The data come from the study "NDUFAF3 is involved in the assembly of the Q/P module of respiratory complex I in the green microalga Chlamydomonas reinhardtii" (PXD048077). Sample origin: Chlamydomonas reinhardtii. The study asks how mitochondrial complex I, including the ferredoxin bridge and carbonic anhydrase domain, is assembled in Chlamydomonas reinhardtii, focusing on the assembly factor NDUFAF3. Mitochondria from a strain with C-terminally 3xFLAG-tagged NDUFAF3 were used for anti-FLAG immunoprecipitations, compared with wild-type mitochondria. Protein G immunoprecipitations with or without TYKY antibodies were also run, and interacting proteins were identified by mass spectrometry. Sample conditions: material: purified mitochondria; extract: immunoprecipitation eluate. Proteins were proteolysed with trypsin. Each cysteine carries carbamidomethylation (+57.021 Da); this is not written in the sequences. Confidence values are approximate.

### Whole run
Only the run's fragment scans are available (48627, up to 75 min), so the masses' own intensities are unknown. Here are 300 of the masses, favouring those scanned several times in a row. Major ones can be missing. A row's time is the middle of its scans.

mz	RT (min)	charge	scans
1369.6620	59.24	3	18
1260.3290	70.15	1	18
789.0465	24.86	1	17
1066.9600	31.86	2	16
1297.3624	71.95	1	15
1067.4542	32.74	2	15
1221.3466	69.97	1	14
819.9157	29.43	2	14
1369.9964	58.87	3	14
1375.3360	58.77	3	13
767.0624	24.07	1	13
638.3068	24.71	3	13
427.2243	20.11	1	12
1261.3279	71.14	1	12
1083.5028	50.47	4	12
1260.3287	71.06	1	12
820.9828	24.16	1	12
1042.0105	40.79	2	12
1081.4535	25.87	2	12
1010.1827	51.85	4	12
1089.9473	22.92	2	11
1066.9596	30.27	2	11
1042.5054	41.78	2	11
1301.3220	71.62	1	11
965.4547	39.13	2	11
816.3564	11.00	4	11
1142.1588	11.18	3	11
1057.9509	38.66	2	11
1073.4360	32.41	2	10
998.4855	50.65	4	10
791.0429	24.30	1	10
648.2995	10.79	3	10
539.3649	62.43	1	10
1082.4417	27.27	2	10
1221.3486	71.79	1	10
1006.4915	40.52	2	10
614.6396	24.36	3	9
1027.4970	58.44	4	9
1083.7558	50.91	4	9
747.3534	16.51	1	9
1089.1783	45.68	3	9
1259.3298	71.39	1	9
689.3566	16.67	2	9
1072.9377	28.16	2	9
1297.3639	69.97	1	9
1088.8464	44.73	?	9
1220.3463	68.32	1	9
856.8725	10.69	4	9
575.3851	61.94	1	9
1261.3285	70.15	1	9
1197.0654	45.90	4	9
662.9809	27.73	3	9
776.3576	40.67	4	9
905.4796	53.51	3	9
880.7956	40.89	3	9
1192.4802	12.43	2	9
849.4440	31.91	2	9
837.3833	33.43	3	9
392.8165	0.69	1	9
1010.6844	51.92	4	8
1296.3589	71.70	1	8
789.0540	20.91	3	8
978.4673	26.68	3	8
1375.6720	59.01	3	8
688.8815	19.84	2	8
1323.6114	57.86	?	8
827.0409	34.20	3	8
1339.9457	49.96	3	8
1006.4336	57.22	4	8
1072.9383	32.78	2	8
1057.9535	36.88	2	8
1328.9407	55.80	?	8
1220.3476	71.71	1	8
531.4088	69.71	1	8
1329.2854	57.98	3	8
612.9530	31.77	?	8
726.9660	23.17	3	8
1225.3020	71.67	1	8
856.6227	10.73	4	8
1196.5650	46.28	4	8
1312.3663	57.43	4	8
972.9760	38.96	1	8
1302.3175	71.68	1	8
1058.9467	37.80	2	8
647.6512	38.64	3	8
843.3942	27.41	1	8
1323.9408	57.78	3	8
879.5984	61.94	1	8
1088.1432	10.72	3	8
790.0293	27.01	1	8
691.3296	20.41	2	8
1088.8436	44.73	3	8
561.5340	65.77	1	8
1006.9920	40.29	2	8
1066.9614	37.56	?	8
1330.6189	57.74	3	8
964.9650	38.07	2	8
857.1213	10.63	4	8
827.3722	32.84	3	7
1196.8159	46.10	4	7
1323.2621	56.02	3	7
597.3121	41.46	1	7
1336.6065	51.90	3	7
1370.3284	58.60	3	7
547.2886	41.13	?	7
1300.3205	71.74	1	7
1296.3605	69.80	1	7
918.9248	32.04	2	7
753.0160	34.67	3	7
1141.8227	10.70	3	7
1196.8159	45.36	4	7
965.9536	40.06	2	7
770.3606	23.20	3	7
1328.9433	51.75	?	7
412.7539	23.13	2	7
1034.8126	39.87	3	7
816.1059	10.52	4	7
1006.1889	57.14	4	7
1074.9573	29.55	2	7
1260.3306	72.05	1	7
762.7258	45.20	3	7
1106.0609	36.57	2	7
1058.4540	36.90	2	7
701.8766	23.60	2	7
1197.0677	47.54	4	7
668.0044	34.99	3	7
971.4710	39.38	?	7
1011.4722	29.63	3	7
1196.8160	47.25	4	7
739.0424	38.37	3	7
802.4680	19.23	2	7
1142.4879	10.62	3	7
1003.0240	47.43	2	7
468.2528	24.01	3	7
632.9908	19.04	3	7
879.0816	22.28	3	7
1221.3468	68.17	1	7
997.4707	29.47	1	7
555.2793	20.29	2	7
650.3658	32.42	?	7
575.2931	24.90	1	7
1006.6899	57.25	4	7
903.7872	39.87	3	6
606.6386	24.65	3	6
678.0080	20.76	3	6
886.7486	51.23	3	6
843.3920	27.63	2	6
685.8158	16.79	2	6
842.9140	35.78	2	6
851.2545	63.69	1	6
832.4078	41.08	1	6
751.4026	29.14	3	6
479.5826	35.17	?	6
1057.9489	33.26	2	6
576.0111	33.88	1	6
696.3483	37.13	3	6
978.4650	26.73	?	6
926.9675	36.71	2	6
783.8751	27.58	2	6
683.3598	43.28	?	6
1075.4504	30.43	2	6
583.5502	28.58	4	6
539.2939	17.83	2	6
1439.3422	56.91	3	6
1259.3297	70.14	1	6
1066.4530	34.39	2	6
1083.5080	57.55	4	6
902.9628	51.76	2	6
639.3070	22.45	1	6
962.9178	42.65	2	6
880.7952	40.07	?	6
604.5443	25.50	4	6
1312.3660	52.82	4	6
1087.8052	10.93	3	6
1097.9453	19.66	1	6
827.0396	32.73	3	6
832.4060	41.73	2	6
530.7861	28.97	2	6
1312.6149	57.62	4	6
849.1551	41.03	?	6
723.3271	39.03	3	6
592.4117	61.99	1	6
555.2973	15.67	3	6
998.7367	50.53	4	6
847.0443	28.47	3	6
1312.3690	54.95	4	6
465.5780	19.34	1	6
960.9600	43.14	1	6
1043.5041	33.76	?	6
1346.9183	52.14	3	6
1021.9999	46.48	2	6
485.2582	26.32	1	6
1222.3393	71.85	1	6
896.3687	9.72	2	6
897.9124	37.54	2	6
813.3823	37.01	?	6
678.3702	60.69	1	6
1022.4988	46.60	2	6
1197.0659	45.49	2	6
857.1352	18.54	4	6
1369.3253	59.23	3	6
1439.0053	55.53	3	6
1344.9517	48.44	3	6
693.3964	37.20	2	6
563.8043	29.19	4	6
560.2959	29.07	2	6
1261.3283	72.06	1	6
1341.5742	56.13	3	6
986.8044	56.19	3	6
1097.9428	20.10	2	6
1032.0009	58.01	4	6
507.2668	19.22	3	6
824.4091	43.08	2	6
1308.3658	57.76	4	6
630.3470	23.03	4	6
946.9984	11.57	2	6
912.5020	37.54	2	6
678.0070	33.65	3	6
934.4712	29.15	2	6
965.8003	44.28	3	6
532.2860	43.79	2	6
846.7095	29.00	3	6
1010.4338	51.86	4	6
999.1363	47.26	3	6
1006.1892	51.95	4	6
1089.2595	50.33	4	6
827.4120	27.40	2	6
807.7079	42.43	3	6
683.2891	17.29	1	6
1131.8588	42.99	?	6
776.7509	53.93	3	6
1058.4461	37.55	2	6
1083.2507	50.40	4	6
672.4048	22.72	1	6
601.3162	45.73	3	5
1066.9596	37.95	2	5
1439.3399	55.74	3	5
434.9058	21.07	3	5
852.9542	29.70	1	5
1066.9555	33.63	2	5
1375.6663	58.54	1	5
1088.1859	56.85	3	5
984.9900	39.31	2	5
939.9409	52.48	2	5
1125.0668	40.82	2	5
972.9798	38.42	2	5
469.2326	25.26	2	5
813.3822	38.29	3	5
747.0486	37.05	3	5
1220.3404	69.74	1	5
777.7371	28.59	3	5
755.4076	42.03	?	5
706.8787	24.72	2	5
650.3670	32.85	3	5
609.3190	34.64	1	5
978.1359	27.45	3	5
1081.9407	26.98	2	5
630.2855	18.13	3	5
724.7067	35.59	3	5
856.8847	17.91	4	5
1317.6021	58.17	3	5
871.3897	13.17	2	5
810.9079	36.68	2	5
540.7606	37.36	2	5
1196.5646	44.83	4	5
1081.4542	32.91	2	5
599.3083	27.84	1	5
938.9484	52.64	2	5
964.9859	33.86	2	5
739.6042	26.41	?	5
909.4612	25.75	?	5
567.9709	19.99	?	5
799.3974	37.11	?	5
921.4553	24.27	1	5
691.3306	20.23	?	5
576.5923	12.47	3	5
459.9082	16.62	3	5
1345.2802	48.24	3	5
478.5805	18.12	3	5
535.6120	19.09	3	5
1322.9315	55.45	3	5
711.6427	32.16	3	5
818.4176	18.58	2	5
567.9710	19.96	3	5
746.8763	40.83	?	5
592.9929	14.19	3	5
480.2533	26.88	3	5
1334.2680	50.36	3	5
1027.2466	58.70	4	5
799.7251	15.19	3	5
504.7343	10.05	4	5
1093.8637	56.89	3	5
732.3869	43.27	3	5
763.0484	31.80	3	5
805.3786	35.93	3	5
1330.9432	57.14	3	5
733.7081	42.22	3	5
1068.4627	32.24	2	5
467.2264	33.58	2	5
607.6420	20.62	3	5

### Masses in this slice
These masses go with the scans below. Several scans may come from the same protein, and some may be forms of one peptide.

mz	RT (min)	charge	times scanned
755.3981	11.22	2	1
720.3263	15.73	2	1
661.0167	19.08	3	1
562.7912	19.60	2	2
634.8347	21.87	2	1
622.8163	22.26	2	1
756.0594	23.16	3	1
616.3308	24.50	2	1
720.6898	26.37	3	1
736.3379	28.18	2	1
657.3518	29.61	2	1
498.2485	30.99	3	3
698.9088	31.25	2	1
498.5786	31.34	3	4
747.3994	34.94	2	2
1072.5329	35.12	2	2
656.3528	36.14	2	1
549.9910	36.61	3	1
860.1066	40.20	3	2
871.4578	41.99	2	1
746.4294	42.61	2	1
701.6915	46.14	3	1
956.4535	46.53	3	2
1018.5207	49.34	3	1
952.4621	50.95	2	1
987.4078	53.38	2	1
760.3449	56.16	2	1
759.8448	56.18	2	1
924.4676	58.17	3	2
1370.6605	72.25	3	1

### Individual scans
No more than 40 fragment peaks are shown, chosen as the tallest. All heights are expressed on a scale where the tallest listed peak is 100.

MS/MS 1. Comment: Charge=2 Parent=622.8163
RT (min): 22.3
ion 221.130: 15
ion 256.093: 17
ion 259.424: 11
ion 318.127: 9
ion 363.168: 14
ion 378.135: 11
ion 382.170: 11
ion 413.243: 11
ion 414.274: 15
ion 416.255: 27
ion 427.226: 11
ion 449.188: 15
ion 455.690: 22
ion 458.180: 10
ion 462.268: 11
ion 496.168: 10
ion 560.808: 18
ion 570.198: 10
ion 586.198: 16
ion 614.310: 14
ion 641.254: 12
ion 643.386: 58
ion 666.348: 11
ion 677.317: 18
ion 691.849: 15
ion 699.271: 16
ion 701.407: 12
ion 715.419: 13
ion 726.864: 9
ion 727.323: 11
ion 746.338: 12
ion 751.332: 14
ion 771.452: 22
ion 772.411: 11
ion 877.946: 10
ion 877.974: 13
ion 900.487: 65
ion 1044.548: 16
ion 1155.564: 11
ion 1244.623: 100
Best hit: AEGSEGAGGLLGAR
Confidence: 90%
Source protein: RAP domain-containing protein (CHLRE_10g426200v5, A0A2K3D9H6)
Ions assigned:
416.26,y4
614.31,prec-NH3++
641.25,b8-H2O
643.39,y7
771.45,y9
900.49,y10
1044.55,y12
1155.56,y13-H2O
1244.62,prec

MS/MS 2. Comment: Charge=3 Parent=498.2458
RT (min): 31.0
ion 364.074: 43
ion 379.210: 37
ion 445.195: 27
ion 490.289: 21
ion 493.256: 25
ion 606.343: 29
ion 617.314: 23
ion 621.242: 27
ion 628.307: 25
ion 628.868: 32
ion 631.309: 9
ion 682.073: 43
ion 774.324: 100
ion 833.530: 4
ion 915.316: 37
Best hit: EVCRNDILNFGR
Confidence: 90%
Source protein: Uncharacterized protein (CHLRE_09g390604v5, A0A2K3DDJ6)
Ions assigned:
379.21,y3
493.26,y4
606.34,y5
631.31,b10++
774.32,b6

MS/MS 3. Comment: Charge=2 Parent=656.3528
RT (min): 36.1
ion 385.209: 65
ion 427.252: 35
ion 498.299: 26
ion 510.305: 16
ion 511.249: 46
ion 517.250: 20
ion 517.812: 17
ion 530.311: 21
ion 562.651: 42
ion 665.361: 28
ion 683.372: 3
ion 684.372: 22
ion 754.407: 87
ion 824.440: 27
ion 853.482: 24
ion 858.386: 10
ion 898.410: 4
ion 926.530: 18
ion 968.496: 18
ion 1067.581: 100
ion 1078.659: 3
Best hit: LMVDVAPNLDPK
Confidence: 90%
Source protein: Exportin-T (CHLRE_02g141506v5, A0A2K3E484)
Ions assigned:
385.21,internal-VDVA
665.36,y6-H2O
683.37,y6
754.41,y7
853.48,y8
968.50,y9
1067.58,y10

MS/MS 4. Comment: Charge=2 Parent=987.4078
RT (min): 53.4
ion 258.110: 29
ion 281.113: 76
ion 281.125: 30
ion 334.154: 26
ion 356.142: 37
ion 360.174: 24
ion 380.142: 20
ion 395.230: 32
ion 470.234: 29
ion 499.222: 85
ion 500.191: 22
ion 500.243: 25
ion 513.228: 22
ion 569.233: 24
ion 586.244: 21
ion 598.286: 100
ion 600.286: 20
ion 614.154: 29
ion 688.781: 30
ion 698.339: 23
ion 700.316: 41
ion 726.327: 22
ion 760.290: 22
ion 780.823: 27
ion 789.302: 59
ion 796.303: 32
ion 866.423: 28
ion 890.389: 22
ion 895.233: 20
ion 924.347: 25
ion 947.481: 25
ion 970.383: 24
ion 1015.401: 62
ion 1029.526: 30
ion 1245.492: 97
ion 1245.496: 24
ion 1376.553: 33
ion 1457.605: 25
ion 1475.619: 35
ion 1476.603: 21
Best hit: ETPEELQECEMVFADF
Confidence: 90%
Source protein: cGMP-dependent protein kinase (CL-PK2, Q9FXQ0)
Ions assigned:
281.11,y2
499.22,y4
586.24,b5
598.29,y5
1245.50,b10
1376.55,b11
1457.61,b12-H2O
1475.62,b12

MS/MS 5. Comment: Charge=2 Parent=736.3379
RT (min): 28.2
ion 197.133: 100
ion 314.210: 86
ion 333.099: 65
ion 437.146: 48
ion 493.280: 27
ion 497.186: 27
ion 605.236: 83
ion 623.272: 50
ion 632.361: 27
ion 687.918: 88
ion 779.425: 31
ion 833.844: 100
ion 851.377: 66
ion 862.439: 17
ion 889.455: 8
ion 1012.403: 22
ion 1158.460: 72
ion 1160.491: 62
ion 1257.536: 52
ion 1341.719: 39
Best hit: TLVFCNTVDSCR
Confidence: 90%
Source protein: DEAD box RNA helicase (CHLRE_01g033832v5, A0A2K3E6X5)
Ions assigned:
314.21,b3
851.38,y7
1158.46,y9
1257.54,y10

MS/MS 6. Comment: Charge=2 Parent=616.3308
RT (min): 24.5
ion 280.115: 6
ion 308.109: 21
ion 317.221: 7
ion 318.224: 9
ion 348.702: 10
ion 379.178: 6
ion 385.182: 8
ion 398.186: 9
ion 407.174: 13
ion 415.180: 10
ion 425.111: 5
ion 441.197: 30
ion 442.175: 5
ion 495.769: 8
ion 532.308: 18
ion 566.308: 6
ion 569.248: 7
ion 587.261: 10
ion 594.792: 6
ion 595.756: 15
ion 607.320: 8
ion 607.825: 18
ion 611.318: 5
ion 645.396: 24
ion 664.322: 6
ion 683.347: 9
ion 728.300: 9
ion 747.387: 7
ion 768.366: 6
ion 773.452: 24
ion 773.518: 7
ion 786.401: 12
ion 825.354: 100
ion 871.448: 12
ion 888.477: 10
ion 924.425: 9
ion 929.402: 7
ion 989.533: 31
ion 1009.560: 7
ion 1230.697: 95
Best hit: ELTDQISQVAK
Confidence: 98%
Source protein: DEAD box RNA helicase (CHLRE_01g033832v5, A0A2K3E6X5)
Ions assigned:
317.22,y3
441.20,b4-H2O
532.31,y5
569.25,b5-H2O
587.26,b5
607.32,prec-H2O++
607.83,prec-NH3++
645.40,y6
773.45,y7
871.45,y8-NH3
888.48,y8
989.53,y9

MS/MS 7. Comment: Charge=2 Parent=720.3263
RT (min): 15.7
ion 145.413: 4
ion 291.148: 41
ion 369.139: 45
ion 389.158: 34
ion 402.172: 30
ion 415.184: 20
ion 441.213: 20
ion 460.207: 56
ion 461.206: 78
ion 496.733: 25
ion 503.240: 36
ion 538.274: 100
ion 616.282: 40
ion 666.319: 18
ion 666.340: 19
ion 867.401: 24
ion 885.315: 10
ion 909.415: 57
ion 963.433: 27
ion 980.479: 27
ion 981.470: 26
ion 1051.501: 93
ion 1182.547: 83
Best hit: AWMAAQDQPHER
Confidence: 99%
Source protein: Photosystem II D2 protein (psbD, P06007)
Ions assigned:
389.16,b3
441.21,y3
460.21,b4
538.27,y4
666.34,y5
909.42,y7
963.43,y8-NH3
980.48,y8
1051.50,y9
1182.55,y10

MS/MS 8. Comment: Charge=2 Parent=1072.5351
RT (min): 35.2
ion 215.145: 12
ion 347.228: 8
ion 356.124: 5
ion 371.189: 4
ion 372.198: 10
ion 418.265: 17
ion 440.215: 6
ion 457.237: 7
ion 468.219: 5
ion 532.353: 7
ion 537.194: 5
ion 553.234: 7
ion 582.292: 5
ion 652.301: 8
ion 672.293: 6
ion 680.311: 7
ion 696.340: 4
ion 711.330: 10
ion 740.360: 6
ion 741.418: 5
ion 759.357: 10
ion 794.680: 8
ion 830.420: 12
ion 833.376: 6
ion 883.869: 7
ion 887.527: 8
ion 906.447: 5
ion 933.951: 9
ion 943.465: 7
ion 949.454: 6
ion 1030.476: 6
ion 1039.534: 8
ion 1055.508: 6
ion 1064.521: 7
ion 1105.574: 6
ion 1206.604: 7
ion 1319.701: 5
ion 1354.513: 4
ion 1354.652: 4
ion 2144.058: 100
Best hit: IEQNPEGGLTAQDMEIAVTK
Confidence: 99%
Source protein: Uncharacterized protein (CHLRE_09g390604v5, A0A2K3DDJ6)
Ions assigned:
347.23,y3
371.19,b3
418.27,y4
582.29,b5
711.33,b6
830.42,y16++
906.45,y8
1105.57,y10
1206.60,y11
1319.70,y12
2144.06,prec

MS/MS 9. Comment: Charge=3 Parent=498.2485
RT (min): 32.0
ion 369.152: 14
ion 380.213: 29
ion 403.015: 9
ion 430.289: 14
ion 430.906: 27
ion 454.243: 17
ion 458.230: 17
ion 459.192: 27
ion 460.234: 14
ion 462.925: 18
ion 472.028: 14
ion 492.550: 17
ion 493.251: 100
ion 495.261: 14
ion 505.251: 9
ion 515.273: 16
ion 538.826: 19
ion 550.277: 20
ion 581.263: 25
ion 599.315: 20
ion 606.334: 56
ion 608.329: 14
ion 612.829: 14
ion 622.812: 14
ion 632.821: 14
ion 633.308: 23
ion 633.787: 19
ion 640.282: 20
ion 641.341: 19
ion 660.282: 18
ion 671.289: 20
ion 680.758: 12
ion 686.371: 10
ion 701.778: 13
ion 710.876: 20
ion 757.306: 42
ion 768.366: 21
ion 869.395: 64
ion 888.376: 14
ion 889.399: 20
Best hit: EVCRNDILNFGR
Confidence: 90%
Source protein: Uncharacterized protein (CHLRE_09g390604v5, A0A2K3DDJ6)
Ions assigned:
493.25,y4
606.33,y5
632.82,y10++
757.31,b6-NH3
869.40,b7-H2O

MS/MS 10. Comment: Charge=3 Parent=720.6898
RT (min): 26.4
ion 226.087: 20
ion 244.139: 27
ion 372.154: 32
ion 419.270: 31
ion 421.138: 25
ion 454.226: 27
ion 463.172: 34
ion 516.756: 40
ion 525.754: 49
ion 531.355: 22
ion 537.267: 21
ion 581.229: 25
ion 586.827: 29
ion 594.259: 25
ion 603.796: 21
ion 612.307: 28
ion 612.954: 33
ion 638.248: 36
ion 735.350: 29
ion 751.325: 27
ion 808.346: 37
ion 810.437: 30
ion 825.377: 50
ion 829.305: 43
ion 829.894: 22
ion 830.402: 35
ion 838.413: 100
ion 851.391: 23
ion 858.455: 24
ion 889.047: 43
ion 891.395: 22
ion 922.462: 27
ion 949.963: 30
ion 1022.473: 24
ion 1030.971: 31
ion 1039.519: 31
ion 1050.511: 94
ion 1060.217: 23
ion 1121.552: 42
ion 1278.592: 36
Best hit: IEQNPEGGLTAQDM(+15.99)EIAVTK
Confidence: 90%
Source protein: Uncharacterized protein (CHLRE_09g390604v5, A0A2K3DDJ6)
Ions assigned:
372.15,internal-EQN
516.76,y9-H2O++
525.75,y9++
531.36,y5
751.33,b7-NH3
808.35,b8-NH3
825.38,b8
829.89,y16-NH3++
830.40,y16-NH3++ isotope
838.41,y16++
858.46,y8-CH4SO
922.46,y8
1022.47,b10-NH3
1039.52,b10
1050.51,y9
1121.55,y10

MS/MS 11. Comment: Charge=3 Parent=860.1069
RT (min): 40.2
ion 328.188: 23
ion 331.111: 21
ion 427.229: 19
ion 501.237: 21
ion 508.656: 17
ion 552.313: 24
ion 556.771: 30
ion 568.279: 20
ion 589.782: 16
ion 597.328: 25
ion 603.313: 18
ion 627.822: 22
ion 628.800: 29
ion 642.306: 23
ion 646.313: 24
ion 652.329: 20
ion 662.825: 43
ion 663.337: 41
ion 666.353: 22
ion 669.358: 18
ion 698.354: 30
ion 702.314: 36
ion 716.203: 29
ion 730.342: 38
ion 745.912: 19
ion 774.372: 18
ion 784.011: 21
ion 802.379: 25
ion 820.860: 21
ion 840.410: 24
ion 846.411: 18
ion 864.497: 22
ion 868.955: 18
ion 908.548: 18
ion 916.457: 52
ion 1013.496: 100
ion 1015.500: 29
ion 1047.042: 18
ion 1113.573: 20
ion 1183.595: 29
Best hit: MAELDAVAAAAPAAAAAVPAAGAAEGGGGAK
Confidence: 90%
Source protein: Putative chloroplast polyA polymerase (PAP4, B1P756)
Ions assigned:
627.82,y16++
646.31,y8
663.34,y17++
730.34,b7
774.37,y10
1013.50,y13
1183.60,y15

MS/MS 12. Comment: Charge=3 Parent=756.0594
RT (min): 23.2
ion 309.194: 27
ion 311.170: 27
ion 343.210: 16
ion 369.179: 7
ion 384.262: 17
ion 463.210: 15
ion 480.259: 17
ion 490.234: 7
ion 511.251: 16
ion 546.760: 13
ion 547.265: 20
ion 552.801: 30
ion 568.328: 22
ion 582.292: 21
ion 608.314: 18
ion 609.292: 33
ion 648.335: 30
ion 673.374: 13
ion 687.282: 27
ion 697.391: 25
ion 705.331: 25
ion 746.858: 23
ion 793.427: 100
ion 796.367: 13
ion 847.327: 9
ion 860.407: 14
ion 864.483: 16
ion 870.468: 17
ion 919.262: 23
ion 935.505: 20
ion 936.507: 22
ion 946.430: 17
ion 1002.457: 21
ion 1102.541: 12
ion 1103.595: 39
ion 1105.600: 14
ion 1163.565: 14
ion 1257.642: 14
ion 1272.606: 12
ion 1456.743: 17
Best hit: AAAPEAAAAAPEAAPAAAPQAPGAPR
Confidence: 90%
Source protein: RAP domain-containing protein (CHLRE_10g426200v5, A0A2K3D9H6)
Ions assigned:
311.17,b4
343.21,y3
369.18,internal-AAPE
480.26,y5-NH3
511.25,b6
568.33,y6
582.29,b7
793.43,y8
864.48,y9
935.51,y10
936.51,y10 isotope
1103.60,y12
1163.57,b14

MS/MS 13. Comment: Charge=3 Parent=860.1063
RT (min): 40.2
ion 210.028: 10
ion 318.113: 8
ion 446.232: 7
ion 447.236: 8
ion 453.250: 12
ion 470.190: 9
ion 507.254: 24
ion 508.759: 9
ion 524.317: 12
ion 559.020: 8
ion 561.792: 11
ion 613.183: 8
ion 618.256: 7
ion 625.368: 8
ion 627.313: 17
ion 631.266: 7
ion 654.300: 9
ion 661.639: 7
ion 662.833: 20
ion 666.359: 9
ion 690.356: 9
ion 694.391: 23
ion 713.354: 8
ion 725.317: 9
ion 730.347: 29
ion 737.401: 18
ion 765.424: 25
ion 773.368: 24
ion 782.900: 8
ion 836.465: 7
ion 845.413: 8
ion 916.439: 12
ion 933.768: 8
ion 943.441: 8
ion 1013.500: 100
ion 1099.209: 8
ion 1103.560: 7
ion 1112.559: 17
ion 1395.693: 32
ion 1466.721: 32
Best hit: MAELDAVAAAAPAAAAAVPAAGAAEGGGGAK
Confidence: 90%
Source protein: Putative chloroplast polyA polymerase (PAP4, B1P756)
Ions assigned:
446.23,y6
507.25,y13++
631.27,b6
690.36,y18-NH3++
730.35,b7
782.90,y20++
845.41,y11
916.44,y12
943.44,b10
1013.50,y13
1112.56,y14
1395.69,b16
1466.72,b17

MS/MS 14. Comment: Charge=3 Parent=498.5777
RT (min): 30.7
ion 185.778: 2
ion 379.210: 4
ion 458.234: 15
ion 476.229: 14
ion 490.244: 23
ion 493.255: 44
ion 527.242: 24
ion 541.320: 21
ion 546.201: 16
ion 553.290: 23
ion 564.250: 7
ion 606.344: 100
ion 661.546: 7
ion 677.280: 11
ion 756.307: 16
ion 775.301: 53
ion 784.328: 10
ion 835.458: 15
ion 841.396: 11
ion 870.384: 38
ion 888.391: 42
Relative to scan 2, this peptide measures about 1.00 Da heavier. Recurring here: scan 2's y3, y4 and y5.
Best hit: EVCRN(+0.98)DILNFGR
Confidence: 85%
Source protein: Uncharacterized protein (CHLRE_09g390604v5, A0A2K3DDJ6)
Ions assigned:
379.21,y3
476.23,y4-NH3
493.26,y4
527.24,b4-H2O
553.29,y9++
606.34,y5
775.30,b6
870.38,b7-H2O
888.39,b7

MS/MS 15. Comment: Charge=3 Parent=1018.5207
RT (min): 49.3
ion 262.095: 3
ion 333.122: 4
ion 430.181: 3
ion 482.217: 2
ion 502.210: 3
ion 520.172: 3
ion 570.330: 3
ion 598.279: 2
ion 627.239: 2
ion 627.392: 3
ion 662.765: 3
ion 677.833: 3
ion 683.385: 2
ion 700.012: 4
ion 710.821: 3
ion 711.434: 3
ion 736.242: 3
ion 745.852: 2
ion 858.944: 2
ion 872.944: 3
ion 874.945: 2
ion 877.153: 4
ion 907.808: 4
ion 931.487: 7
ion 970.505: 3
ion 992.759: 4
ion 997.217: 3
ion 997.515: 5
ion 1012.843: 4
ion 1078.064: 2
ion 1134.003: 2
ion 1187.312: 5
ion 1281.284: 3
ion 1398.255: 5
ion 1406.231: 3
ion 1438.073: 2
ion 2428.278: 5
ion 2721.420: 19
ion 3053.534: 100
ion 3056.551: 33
Best hit: M(+15.99)NAPPVYLNPFTNRIPGSILGPEDAKPE
Confidence: 60%
Source protein: Cytochrome c oxidase subunit (COX90, Q8LK22), if the peptide is right
Ions assigned:
333.12,b3
872.94,b15++
907.81,y25+++
931.49,y26+++
1012.84,prec-NH3+++
2721.42,y25
3053.53,prec

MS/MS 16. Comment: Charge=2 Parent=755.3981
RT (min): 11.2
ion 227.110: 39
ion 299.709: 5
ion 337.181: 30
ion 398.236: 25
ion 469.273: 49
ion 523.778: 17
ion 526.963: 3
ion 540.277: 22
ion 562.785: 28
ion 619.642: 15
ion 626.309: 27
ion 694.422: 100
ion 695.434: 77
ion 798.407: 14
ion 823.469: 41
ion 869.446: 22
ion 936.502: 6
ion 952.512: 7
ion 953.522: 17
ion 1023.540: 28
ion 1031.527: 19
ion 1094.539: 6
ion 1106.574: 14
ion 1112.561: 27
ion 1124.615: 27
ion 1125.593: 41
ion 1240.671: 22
Best hit: ATAAATAEEPKAPGPK
Confidence: 90%
Source protein: Putative chloroplast polyA polymerase (PAP4, B1P756)
Ions assigned:
398.24,y4
469.27,y5
540.28,b7-H2O
694.42,y7
823.47,y8
952.51,y9
1023.54,y10
1094.54,b12-H2O
1106.57,y11-H2O
1112.56,b12
1124.62,y11

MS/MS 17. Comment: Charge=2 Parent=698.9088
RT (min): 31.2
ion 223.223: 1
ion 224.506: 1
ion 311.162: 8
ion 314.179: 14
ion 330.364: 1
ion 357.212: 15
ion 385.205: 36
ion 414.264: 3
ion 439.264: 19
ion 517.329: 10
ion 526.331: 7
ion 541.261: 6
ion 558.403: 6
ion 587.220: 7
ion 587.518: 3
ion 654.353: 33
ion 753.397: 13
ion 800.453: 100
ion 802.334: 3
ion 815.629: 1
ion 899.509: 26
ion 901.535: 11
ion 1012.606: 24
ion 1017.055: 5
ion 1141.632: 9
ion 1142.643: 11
Best hit: AIAELVPDAKELK
Confidence: 90%
Source protein: DEAD box RNA helicase (CHLRE_01g033832v5, A0A2K3E6X5)
Ions assigned:
357.21,a4
385.21,b4
517.33,y4
800.45,y7
899.51,y8
1012.61,y9
1141.63,y10
1142.64,y10 isotope

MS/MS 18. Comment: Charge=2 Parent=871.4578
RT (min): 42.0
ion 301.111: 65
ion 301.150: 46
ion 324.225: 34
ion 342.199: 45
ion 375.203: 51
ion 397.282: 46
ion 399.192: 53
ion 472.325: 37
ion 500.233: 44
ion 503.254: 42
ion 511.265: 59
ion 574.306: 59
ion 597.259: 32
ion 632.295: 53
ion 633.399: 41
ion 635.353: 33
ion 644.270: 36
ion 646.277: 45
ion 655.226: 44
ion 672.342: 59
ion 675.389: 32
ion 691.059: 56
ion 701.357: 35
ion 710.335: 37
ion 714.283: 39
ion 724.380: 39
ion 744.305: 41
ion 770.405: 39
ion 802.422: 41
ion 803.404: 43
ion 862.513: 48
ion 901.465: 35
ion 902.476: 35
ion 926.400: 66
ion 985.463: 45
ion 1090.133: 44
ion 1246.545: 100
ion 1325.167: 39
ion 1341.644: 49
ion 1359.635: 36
Best hit: GLVLIDDDVGLEQEAR
Confidence: 90%
Source protein: Uncharacterized protein (CHLRE_06g278136v5, A0A2K3DNY2)
Ions assigned:
342.20,internal-LID
500.23,y9-NH3++
503.25,y4
632.30,y5
901.47,y8
902.48,y8 isotope
1246.55,y11
1359.64,y12

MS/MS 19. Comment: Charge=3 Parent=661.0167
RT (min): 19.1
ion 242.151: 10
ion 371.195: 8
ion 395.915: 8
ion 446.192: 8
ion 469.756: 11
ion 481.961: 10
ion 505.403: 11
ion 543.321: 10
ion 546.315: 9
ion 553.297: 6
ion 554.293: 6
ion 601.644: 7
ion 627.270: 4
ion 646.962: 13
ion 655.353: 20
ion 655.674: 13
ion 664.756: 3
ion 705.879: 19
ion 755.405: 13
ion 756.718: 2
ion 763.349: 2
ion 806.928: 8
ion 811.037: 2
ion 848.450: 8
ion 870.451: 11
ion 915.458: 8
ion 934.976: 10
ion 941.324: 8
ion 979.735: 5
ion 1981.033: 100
Best hit: LQETVDAASKPGVGPVEQR
Confidence: 90%
Source protein: Peptidase S49 domain-containing protein (CHLRE_06g267700v5, A0A2K3DN59)
Ions assigned:
242.15,b2
371.20,b3
469.76,y9++
553.30,b5-H2O
554.29,b5-NH3
655.35,prec-NH3+++
705.88,y14++
755.41,y15++
870.45,y17++
915.46,b9
1981.03,prec

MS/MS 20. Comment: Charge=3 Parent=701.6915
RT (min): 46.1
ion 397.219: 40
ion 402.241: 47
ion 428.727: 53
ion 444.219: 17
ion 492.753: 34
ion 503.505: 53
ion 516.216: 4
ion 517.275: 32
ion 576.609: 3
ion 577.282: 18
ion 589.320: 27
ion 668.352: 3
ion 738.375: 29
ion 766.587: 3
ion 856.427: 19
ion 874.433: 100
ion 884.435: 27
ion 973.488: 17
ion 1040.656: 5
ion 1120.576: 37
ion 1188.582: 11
Best hit: AKENAPCLVFVDEIDAVGR
Confidence: 90%
Source protein: AAA+ ATPase domain-containing protein (CHLRE_17g720050v5, A8J6C7)
Ions assigned:
402.24,y4
517.28,y5
738.38,y13-NH3++
856.43,y8-H2O
874.43,y8
884.44,b8
973.49,y9
1120.58,y10

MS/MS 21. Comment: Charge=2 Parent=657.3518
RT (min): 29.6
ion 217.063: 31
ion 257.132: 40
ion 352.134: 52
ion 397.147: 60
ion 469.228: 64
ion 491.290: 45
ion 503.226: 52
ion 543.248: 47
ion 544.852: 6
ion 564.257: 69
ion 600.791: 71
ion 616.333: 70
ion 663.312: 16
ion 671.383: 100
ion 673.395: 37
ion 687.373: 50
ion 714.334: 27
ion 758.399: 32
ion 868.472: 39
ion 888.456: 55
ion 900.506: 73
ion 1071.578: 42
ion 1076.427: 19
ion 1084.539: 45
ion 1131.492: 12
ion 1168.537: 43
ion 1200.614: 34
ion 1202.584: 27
Best hit: IAEELAALGPSDK
Confidence: 85%
Source protein: OTU domain-containing protein (CHLRE_01g028550v5, A0A2K3E6J5)
Ions assigned:
616.33,y6
687.37,y7
758.40,y8
868.47,b9
1200.61,y12

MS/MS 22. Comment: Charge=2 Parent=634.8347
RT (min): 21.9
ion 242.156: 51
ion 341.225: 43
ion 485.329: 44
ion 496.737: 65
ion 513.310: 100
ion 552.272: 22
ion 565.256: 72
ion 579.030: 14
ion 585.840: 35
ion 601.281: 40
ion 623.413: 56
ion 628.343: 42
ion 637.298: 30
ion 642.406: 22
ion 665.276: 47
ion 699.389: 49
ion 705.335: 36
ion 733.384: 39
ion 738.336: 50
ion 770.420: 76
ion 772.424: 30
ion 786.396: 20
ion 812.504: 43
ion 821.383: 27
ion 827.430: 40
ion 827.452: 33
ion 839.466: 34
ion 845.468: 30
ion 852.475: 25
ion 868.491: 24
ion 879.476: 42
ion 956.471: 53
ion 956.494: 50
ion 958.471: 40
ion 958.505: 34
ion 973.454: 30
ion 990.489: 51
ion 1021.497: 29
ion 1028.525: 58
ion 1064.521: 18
Best hit: GALAEGAADGPALR
Confidence: 90%
Source protein: Conserved oligomeric Golgi complex subunit 7 (CHLRE_02g086700v5, A0A2K3E0Z0)
Ions assigned:
513.31,y5
552.27,b7-H2O
628.34,y6
699.39,y7
738.34,b9-H2O
770.42,y8
827.43,y9
956.47,y10

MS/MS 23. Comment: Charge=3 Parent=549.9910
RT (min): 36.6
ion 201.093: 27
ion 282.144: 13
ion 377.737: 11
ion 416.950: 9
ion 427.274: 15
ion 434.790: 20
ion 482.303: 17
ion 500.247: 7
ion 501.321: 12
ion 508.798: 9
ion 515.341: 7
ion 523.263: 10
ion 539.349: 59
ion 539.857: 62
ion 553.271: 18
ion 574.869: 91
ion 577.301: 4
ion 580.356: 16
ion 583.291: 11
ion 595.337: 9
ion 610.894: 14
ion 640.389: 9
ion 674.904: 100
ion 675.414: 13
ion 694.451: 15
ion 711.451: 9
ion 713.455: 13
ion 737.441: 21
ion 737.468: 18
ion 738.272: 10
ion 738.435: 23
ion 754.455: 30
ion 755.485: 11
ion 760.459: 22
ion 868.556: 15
Best hit: EAVEAAPLLPAAALRR
Confidence: 90%
Source protein: Peptidase S49 domain-containing protein (CHLRE_06g267700v5, A0A2K3DN59)
Ions assigned:
282.14,b3-H2O
377.74,y7++
427.27,y3-NH3
482.30,y9-NH3++
515.34,y4
539.35,y10++
553.27,b6-H2O
574.87,y11++
580.36,internal-PAAALR
640.39,y6-NH3
674.90,y13++
737.44,y7-NH3
754.46,y7

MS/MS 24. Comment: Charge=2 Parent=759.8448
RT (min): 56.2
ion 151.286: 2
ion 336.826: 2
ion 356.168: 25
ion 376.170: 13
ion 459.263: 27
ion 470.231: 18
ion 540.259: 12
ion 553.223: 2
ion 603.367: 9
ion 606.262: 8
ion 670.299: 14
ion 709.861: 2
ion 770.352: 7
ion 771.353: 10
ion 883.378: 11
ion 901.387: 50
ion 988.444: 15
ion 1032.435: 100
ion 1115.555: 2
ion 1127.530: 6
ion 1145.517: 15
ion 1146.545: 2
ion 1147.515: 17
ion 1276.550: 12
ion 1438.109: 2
Best hit: ELMIMMTEMFSR
Confidence: 99%
Source protein: Uncharacterized protein (CHLRE_09g390604v5, A0A2K3DDJ6)
Ions assigned:
356.17,b3-H2O
376.17,internal-MIM
540.26,y4
770.35,y6
883.38,y7-H2O
901.39,y7
1032.44,y8
1145.52,y9
1276.55,y10

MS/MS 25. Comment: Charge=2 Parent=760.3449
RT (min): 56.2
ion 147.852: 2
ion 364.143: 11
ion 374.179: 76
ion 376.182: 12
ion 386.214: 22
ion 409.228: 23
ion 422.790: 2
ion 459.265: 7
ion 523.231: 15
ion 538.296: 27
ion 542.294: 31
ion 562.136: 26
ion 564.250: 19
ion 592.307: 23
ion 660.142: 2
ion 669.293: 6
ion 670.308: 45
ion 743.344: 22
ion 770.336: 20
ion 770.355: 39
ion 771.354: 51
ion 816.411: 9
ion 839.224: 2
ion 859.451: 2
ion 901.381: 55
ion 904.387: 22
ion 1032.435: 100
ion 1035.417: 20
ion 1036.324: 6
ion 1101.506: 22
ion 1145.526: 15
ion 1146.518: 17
Best hit: ELMIMMTEMFSR at M+1
Confidence: 80%
Source protein: Uncharacterized protein (CHLRE_09g390604v5, A0A2K3DDJ6), if the peptide is right
Ions assigned:
374.18,b3
409.23,y3
523.23,y4-NH3
564.25,y9-H2O++
669.29,y5
770.36,y6
771.35,y6 isotope
901.38,y7
1032.44,y8
1145.53,y9

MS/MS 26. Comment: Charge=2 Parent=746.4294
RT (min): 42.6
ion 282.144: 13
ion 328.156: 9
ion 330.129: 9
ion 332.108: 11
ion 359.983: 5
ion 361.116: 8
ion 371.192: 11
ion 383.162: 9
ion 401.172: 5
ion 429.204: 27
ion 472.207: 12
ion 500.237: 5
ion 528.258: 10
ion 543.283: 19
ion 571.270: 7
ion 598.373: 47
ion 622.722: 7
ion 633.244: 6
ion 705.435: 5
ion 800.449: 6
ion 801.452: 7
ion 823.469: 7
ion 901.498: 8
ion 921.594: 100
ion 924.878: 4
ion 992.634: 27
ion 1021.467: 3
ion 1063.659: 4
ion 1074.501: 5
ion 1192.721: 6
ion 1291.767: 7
Best hit: EAVEAAPLLPAAALR
Confidence: 90%
Source protein: Peptidase S49 domain-containing protein (CHLRE_06g267700v5, A0A2K3DN59)
Ions assigned:
282.14,b3-H2O
371.19,internal-AVEA
429.20,b4
500.24,b5
543.28,a6
571.27,b6
598.37,y6
921.59,y9
992.63,y10
1063.66,y11
1192.72,y12
1291.77,y13

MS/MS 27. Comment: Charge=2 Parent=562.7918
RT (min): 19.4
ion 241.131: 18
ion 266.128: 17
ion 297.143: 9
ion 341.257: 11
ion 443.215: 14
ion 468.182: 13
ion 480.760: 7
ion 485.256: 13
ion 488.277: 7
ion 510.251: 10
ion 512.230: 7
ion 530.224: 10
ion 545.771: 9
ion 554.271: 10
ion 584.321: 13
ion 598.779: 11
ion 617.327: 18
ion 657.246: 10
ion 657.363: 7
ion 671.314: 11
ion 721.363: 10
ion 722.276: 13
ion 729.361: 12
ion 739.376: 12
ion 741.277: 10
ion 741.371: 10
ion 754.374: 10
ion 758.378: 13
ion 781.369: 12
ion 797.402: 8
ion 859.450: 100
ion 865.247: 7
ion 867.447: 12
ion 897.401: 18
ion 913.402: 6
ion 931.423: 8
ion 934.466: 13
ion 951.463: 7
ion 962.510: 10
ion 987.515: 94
Best hit: HQLEELAER
Confidence: 95%
Source protein: Uncharacterized protein (CHLRE_09g390604v5, A0A2K3DDJ6)
Ions assigned:
266.13,b2
443.22,internal-EELA
485.26,y8-H2O++
488.28,y4
554.27,prec-NH3++
617.33,y5
859.45,y7
987.52,y8

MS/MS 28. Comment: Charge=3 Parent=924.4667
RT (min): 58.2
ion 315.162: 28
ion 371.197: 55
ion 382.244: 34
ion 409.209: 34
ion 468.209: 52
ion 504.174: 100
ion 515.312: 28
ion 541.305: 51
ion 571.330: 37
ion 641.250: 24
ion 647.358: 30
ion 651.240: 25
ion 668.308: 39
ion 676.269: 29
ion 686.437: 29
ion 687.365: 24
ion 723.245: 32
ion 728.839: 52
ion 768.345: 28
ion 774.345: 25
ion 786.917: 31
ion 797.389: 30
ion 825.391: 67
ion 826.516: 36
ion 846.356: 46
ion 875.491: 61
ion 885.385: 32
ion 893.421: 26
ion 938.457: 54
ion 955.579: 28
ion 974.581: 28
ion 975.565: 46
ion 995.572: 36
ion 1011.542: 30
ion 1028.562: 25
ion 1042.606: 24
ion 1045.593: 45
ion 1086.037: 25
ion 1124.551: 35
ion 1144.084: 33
Against scan 8, the neutral mass is about 627.32 Da heavier. Shared peaks include scan 8's b3. Moved by the same mass, divided by the ion's charge: that scan's y4 to 1045.59 (y10 here), y16++ to 1144.08 (y22++ here).
Best hit: IEQNPEGGLTAQDMEIAVTKALEQSV
Confidence: 60%
Source protein: Uncharacterized protein (CHLRE_09g390604v5, A0A2K3DDJ6), if the peptide is right
Ions assigned:
315.16,y3-H2O
371.20,b3
468.21,b4-NH3
571.33,y11-NH3++
768.35,b7
875.49,y8
938.46,b9
1028.56,y10-NH3
1045.59,y10
1144.08,y22++

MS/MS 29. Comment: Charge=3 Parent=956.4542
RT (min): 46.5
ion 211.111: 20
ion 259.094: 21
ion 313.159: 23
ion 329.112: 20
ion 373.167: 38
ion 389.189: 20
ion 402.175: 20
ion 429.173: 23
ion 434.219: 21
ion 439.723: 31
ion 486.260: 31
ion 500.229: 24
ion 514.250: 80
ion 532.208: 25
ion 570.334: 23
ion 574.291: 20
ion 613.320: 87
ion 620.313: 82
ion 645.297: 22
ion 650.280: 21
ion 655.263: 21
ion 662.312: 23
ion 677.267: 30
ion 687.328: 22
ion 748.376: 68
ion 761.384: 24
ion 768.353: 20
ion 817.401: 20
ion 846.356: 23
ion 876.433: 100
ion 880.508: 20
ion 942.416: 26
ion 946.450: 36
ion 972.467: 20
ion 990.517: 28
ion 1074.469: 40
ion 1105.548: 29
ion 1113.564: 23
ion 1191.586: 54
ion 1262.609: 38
Best hit: AAEELVFGEDEVTSGAASDLQQVSGMAR
Confidence: 90%
Source protein: AAA+ ATPase domain-containing protein (CHLRE_17g720050v5, A8J6C7)
Ions assigned:
259.09,internal-EE
434.22,y4
486.26,y9-H2O++
514.25,b5
613.32,b6
620.31,y6
687.33,y14-NH3++
748.38,y7
817.40,b8
876.43,y8
946.45,b9
1191.59,y11
1262.61,y12

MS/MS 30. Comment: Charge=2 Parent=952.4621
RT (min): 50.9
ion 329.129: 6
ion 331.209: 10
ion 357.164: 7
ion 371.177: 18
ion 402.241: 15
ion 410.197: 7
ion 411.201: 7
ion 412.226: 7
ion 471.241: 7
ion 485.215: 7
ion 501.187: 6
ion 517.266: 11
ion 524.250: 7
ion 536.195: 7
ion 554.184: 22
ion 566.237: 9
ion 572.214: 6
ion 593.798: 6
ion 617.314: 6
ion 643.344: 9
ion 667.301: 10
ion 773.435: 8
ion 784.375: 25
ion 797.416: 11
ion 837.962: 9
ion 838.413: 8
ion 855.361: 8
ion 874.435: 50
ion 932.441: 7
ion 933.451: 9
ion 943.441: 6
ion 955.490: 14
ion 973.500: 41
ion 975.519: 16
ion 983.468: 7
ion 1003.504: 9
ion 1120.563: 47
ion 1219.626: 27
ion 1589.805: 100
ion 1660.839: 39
Relative to scan 20, the neutral mass is about 199.14 Da lighter. The peaks in common include scan 20's y4, y5, y8, y9 and y10.
Best hit: ENAPCLVFVDEIDAVGR
Confidence: 99%
Source protein: AAA+ ATPase domain-containing protein (CHLRE_17g720050v5, A8J6C7)
Ions assigned:
329.13,internal-APC
331.21,y3
371.18,internal-PCL
402.24,y4
517.27,y5
572.21,b5
617.31,internal-PCLVF
784.38,b7
874.44,y8
943.44,prec-H2O++
955.49,y9-H2O
973.50,y9
1120.56,y10
1219.63,y11
1589.81,y14
1660.84,y15

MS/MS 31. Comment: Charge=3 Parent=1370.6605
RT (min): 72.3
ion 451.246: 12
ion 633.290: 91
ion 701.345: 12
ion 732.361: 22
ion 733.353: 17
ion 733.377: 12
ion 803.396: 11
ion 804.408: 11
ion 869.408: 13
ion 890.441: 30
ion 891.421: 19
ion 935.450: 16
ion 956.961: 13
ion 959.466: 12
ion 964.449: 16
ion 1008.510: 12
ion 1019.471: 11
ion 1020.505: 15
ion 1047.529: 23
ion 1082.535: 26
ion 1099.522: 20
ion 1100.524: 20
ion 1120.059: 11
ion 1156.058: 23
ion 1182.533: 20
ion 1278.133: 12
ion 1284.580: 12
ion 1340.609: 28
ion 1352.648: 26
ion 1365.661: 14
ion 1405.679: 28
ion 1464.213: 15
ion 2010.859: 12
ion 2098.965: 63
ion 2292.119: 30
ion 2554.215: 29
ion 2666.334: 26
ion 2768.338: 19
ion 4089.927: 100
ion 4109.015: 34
Best hit: no reliable match

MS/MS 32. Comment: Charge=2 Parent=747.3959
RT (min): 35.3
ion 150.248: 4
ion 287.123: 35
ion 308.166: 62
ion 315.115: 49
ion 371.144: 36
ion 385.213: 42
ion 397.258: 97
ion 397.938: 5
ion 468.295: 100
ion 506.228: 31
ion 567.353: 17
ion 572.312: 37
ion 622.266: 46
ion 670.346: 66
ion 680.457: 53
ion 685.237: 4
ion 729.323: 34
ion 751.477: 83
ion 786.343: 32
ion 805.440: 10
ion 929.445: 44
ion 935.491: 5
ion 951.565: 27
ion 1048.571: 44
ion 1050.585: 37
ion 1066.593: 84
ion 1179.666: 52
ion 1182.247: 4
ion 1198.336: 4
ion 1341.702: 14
Best hit: GPCIDEAALVAHLK
Confidence: 99%
Source protein: Uncharacterized protein (CHLRE_06g295450v5, A8IPI7)
Ions assigned:
315.12,b3
397.26,y3
468.30,y4
567.35,y5
670.35,y12++
680.46,y6
751.48,y7
951.57,y9
1048.57,y10-H2O
1066.59,y10
1179.67,y11

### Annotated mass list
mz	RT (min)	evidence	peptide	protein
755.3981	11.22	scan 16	ATAAATAEEPKAPGPK	PAP4
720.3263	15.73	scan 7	AWMAAQDQPHER	psbD
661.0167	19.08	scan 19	LQETVDAASKPGVGPVEQR	Peptidase S49 domain-containing protein (A0A2K3DN59)
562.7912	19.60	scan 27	HQLEELAER	Uncharacterized protein (A0A2K3DDJ6)
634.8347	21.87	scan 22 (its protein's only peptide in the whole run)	GALAEGAADGPALR	Conserved oligomeric Golgi complex subunit 7 (A0A2K3E0Z0) (rests on one peptide)
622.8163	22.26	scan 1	AEGSEGAGGLLGAR	RAP domain-containing protein (A0A2K3D9H6)
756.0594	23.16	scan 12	AAAPEAAAAAPEAAPAAAPQAPGAPR	RAP domain-containing protein (A0A2K3D9H6)
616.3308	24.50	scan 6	ELTDQISQVAK	DEAD box RNA helicase (A0A2K3E6X5)
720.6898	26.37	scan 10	IEQNPEGGLTAQDM(+15.99)EIAVTK	Uncharacterized protein (A0A2K3DDJ6)
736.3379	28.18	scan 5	TLVFCNTVDSCR	DEAD box RNA helicase (A0A2K3E6X5)
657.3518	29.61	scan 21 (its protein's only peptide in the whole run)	IAEELAALGPSDK	OTU domain-containing protein (A0A2K3E6J5) (rests on one peptide)
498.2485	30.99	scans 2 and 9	EVCRNDILNFGR	Uncharacterized protein (A0A2K3DDJ6)
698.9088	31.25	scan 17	AIAELVPDAKELK	DEAD box RNA helicase (A0A2K3E6X5)
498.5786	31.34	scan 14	EVCRN(+0.98)DILNFGR	Uncharacterized protein (A0A2K3DDJ6)
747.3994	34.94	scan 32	GPCIDEAALVAHLK	Uncharacterized protein (A8IPI7)
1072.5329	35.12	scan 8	IEQNPEGGLTAQDMEIAVTK	Uncharacterized protein (A0A2K3DDJ6)
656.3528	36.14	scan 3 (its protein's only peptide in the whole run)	LMVDVAPNLDPK	Exportin-T (A0A2K3E484) (rests on one peptide)
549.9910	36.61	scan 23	EAVEAAPLLPAAALRR	Peptidase S49 domain-containing protein (A0A2K3DN59)
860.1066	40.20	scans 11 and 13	MAELDAVAAAAPAAAAAVPAAGAAEGGGGAK	PAP4
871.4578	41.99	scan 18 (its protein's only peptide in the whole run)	GLVLIDDDVGLEQEAR	Uncharacterized protein (A0A2K3DNY2) (rests on one peptide)
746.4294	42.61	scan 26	EAVEAAPLLPAAALR	Peptidase S49 domain-containing protein (A0A2K3DN59)
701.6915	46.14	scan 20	AKENAPCLVFVDEIDAVGR	AAA+ ATPase domain-containing protein (A8J6C7)
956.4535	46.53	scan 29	AAEELVFGEDEVTSGAASDLQQVSGMAR	AAA+ ATPase domain-containing protein (A8J6C7)
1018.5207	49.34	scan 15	M(+15.99)NAPPVYLNPFTNRIPGSILGPEDAKPE (uncertain)	COX90, if the peptide is right
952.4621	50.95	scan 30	ENAPCLVFVDEIDAVGR	AAA+ ATPase domain-containing protein (A8J6C7)
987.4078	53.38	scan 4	ETPEELQECEMVFADF	CL-PK2
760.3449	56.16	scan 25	ELMIMMTEMFSR at M+1 (uncertain)	Uncharacterized protein (A0A2K3DDJ6), if the peptide is right
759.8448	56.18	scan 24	ELMIMMTEMFSR	Uncharacterized protein (A0A2K3DDJ6)
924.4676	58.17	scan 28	IEQNPEGGLTAQDMEIAVTKALEQSV (uncertain)	Uncharacterized protein (A0A2K3DDJ6), if the peptide is right
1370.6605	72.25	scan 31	no label	-

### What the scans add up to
- Scans 1 and 12: 2 peptides of RAP domain-containing protein (CHLRE_10g426200v5, A0A2K3D9H6). These scans cover residues 1469-1508 of its 1516 residues.
- Scans 2, 8, 9, 10, 14, 24 and 27: 4 peptides of Uncharacterized protein (CHLRE_09g390604v5, A0A2K3DDJ6). These scans cover residues 87-98, 136-144 and 209-240 of its 246 residues. Scans 25 and 28 may belong here too.
- Scans 5, 6 and 17: 3 peptides of DEAD box RNA helicase (CHLRE_01g033832v5, A0A2K3E6X5). These scans cover residues 174-184, 288-300 and 342-353 of its 615 residues.
- Scans 11, 13 and 16: 2 peptides of Putative chloroplast polyA polymerase (PAP4, B1P756). These scans cover residues 185-200 and 555-585 of its 960 residues.
- Scans 19, 23 and 26: 3 peptides of Peptidase S49 domain-containing protein (CHLRE_06g267700v5, A0A2K3DN59). These scans cover residues 288-303 and 388-406 of its 752 residues.
- Scans 20, 29 and 30: 3 peptides of AAA+ ATPase domain-containing protein (CHLRE_17g720050v5, A8J6C7). These scans cover residues 304-322 and 537-564 of its 689 residues.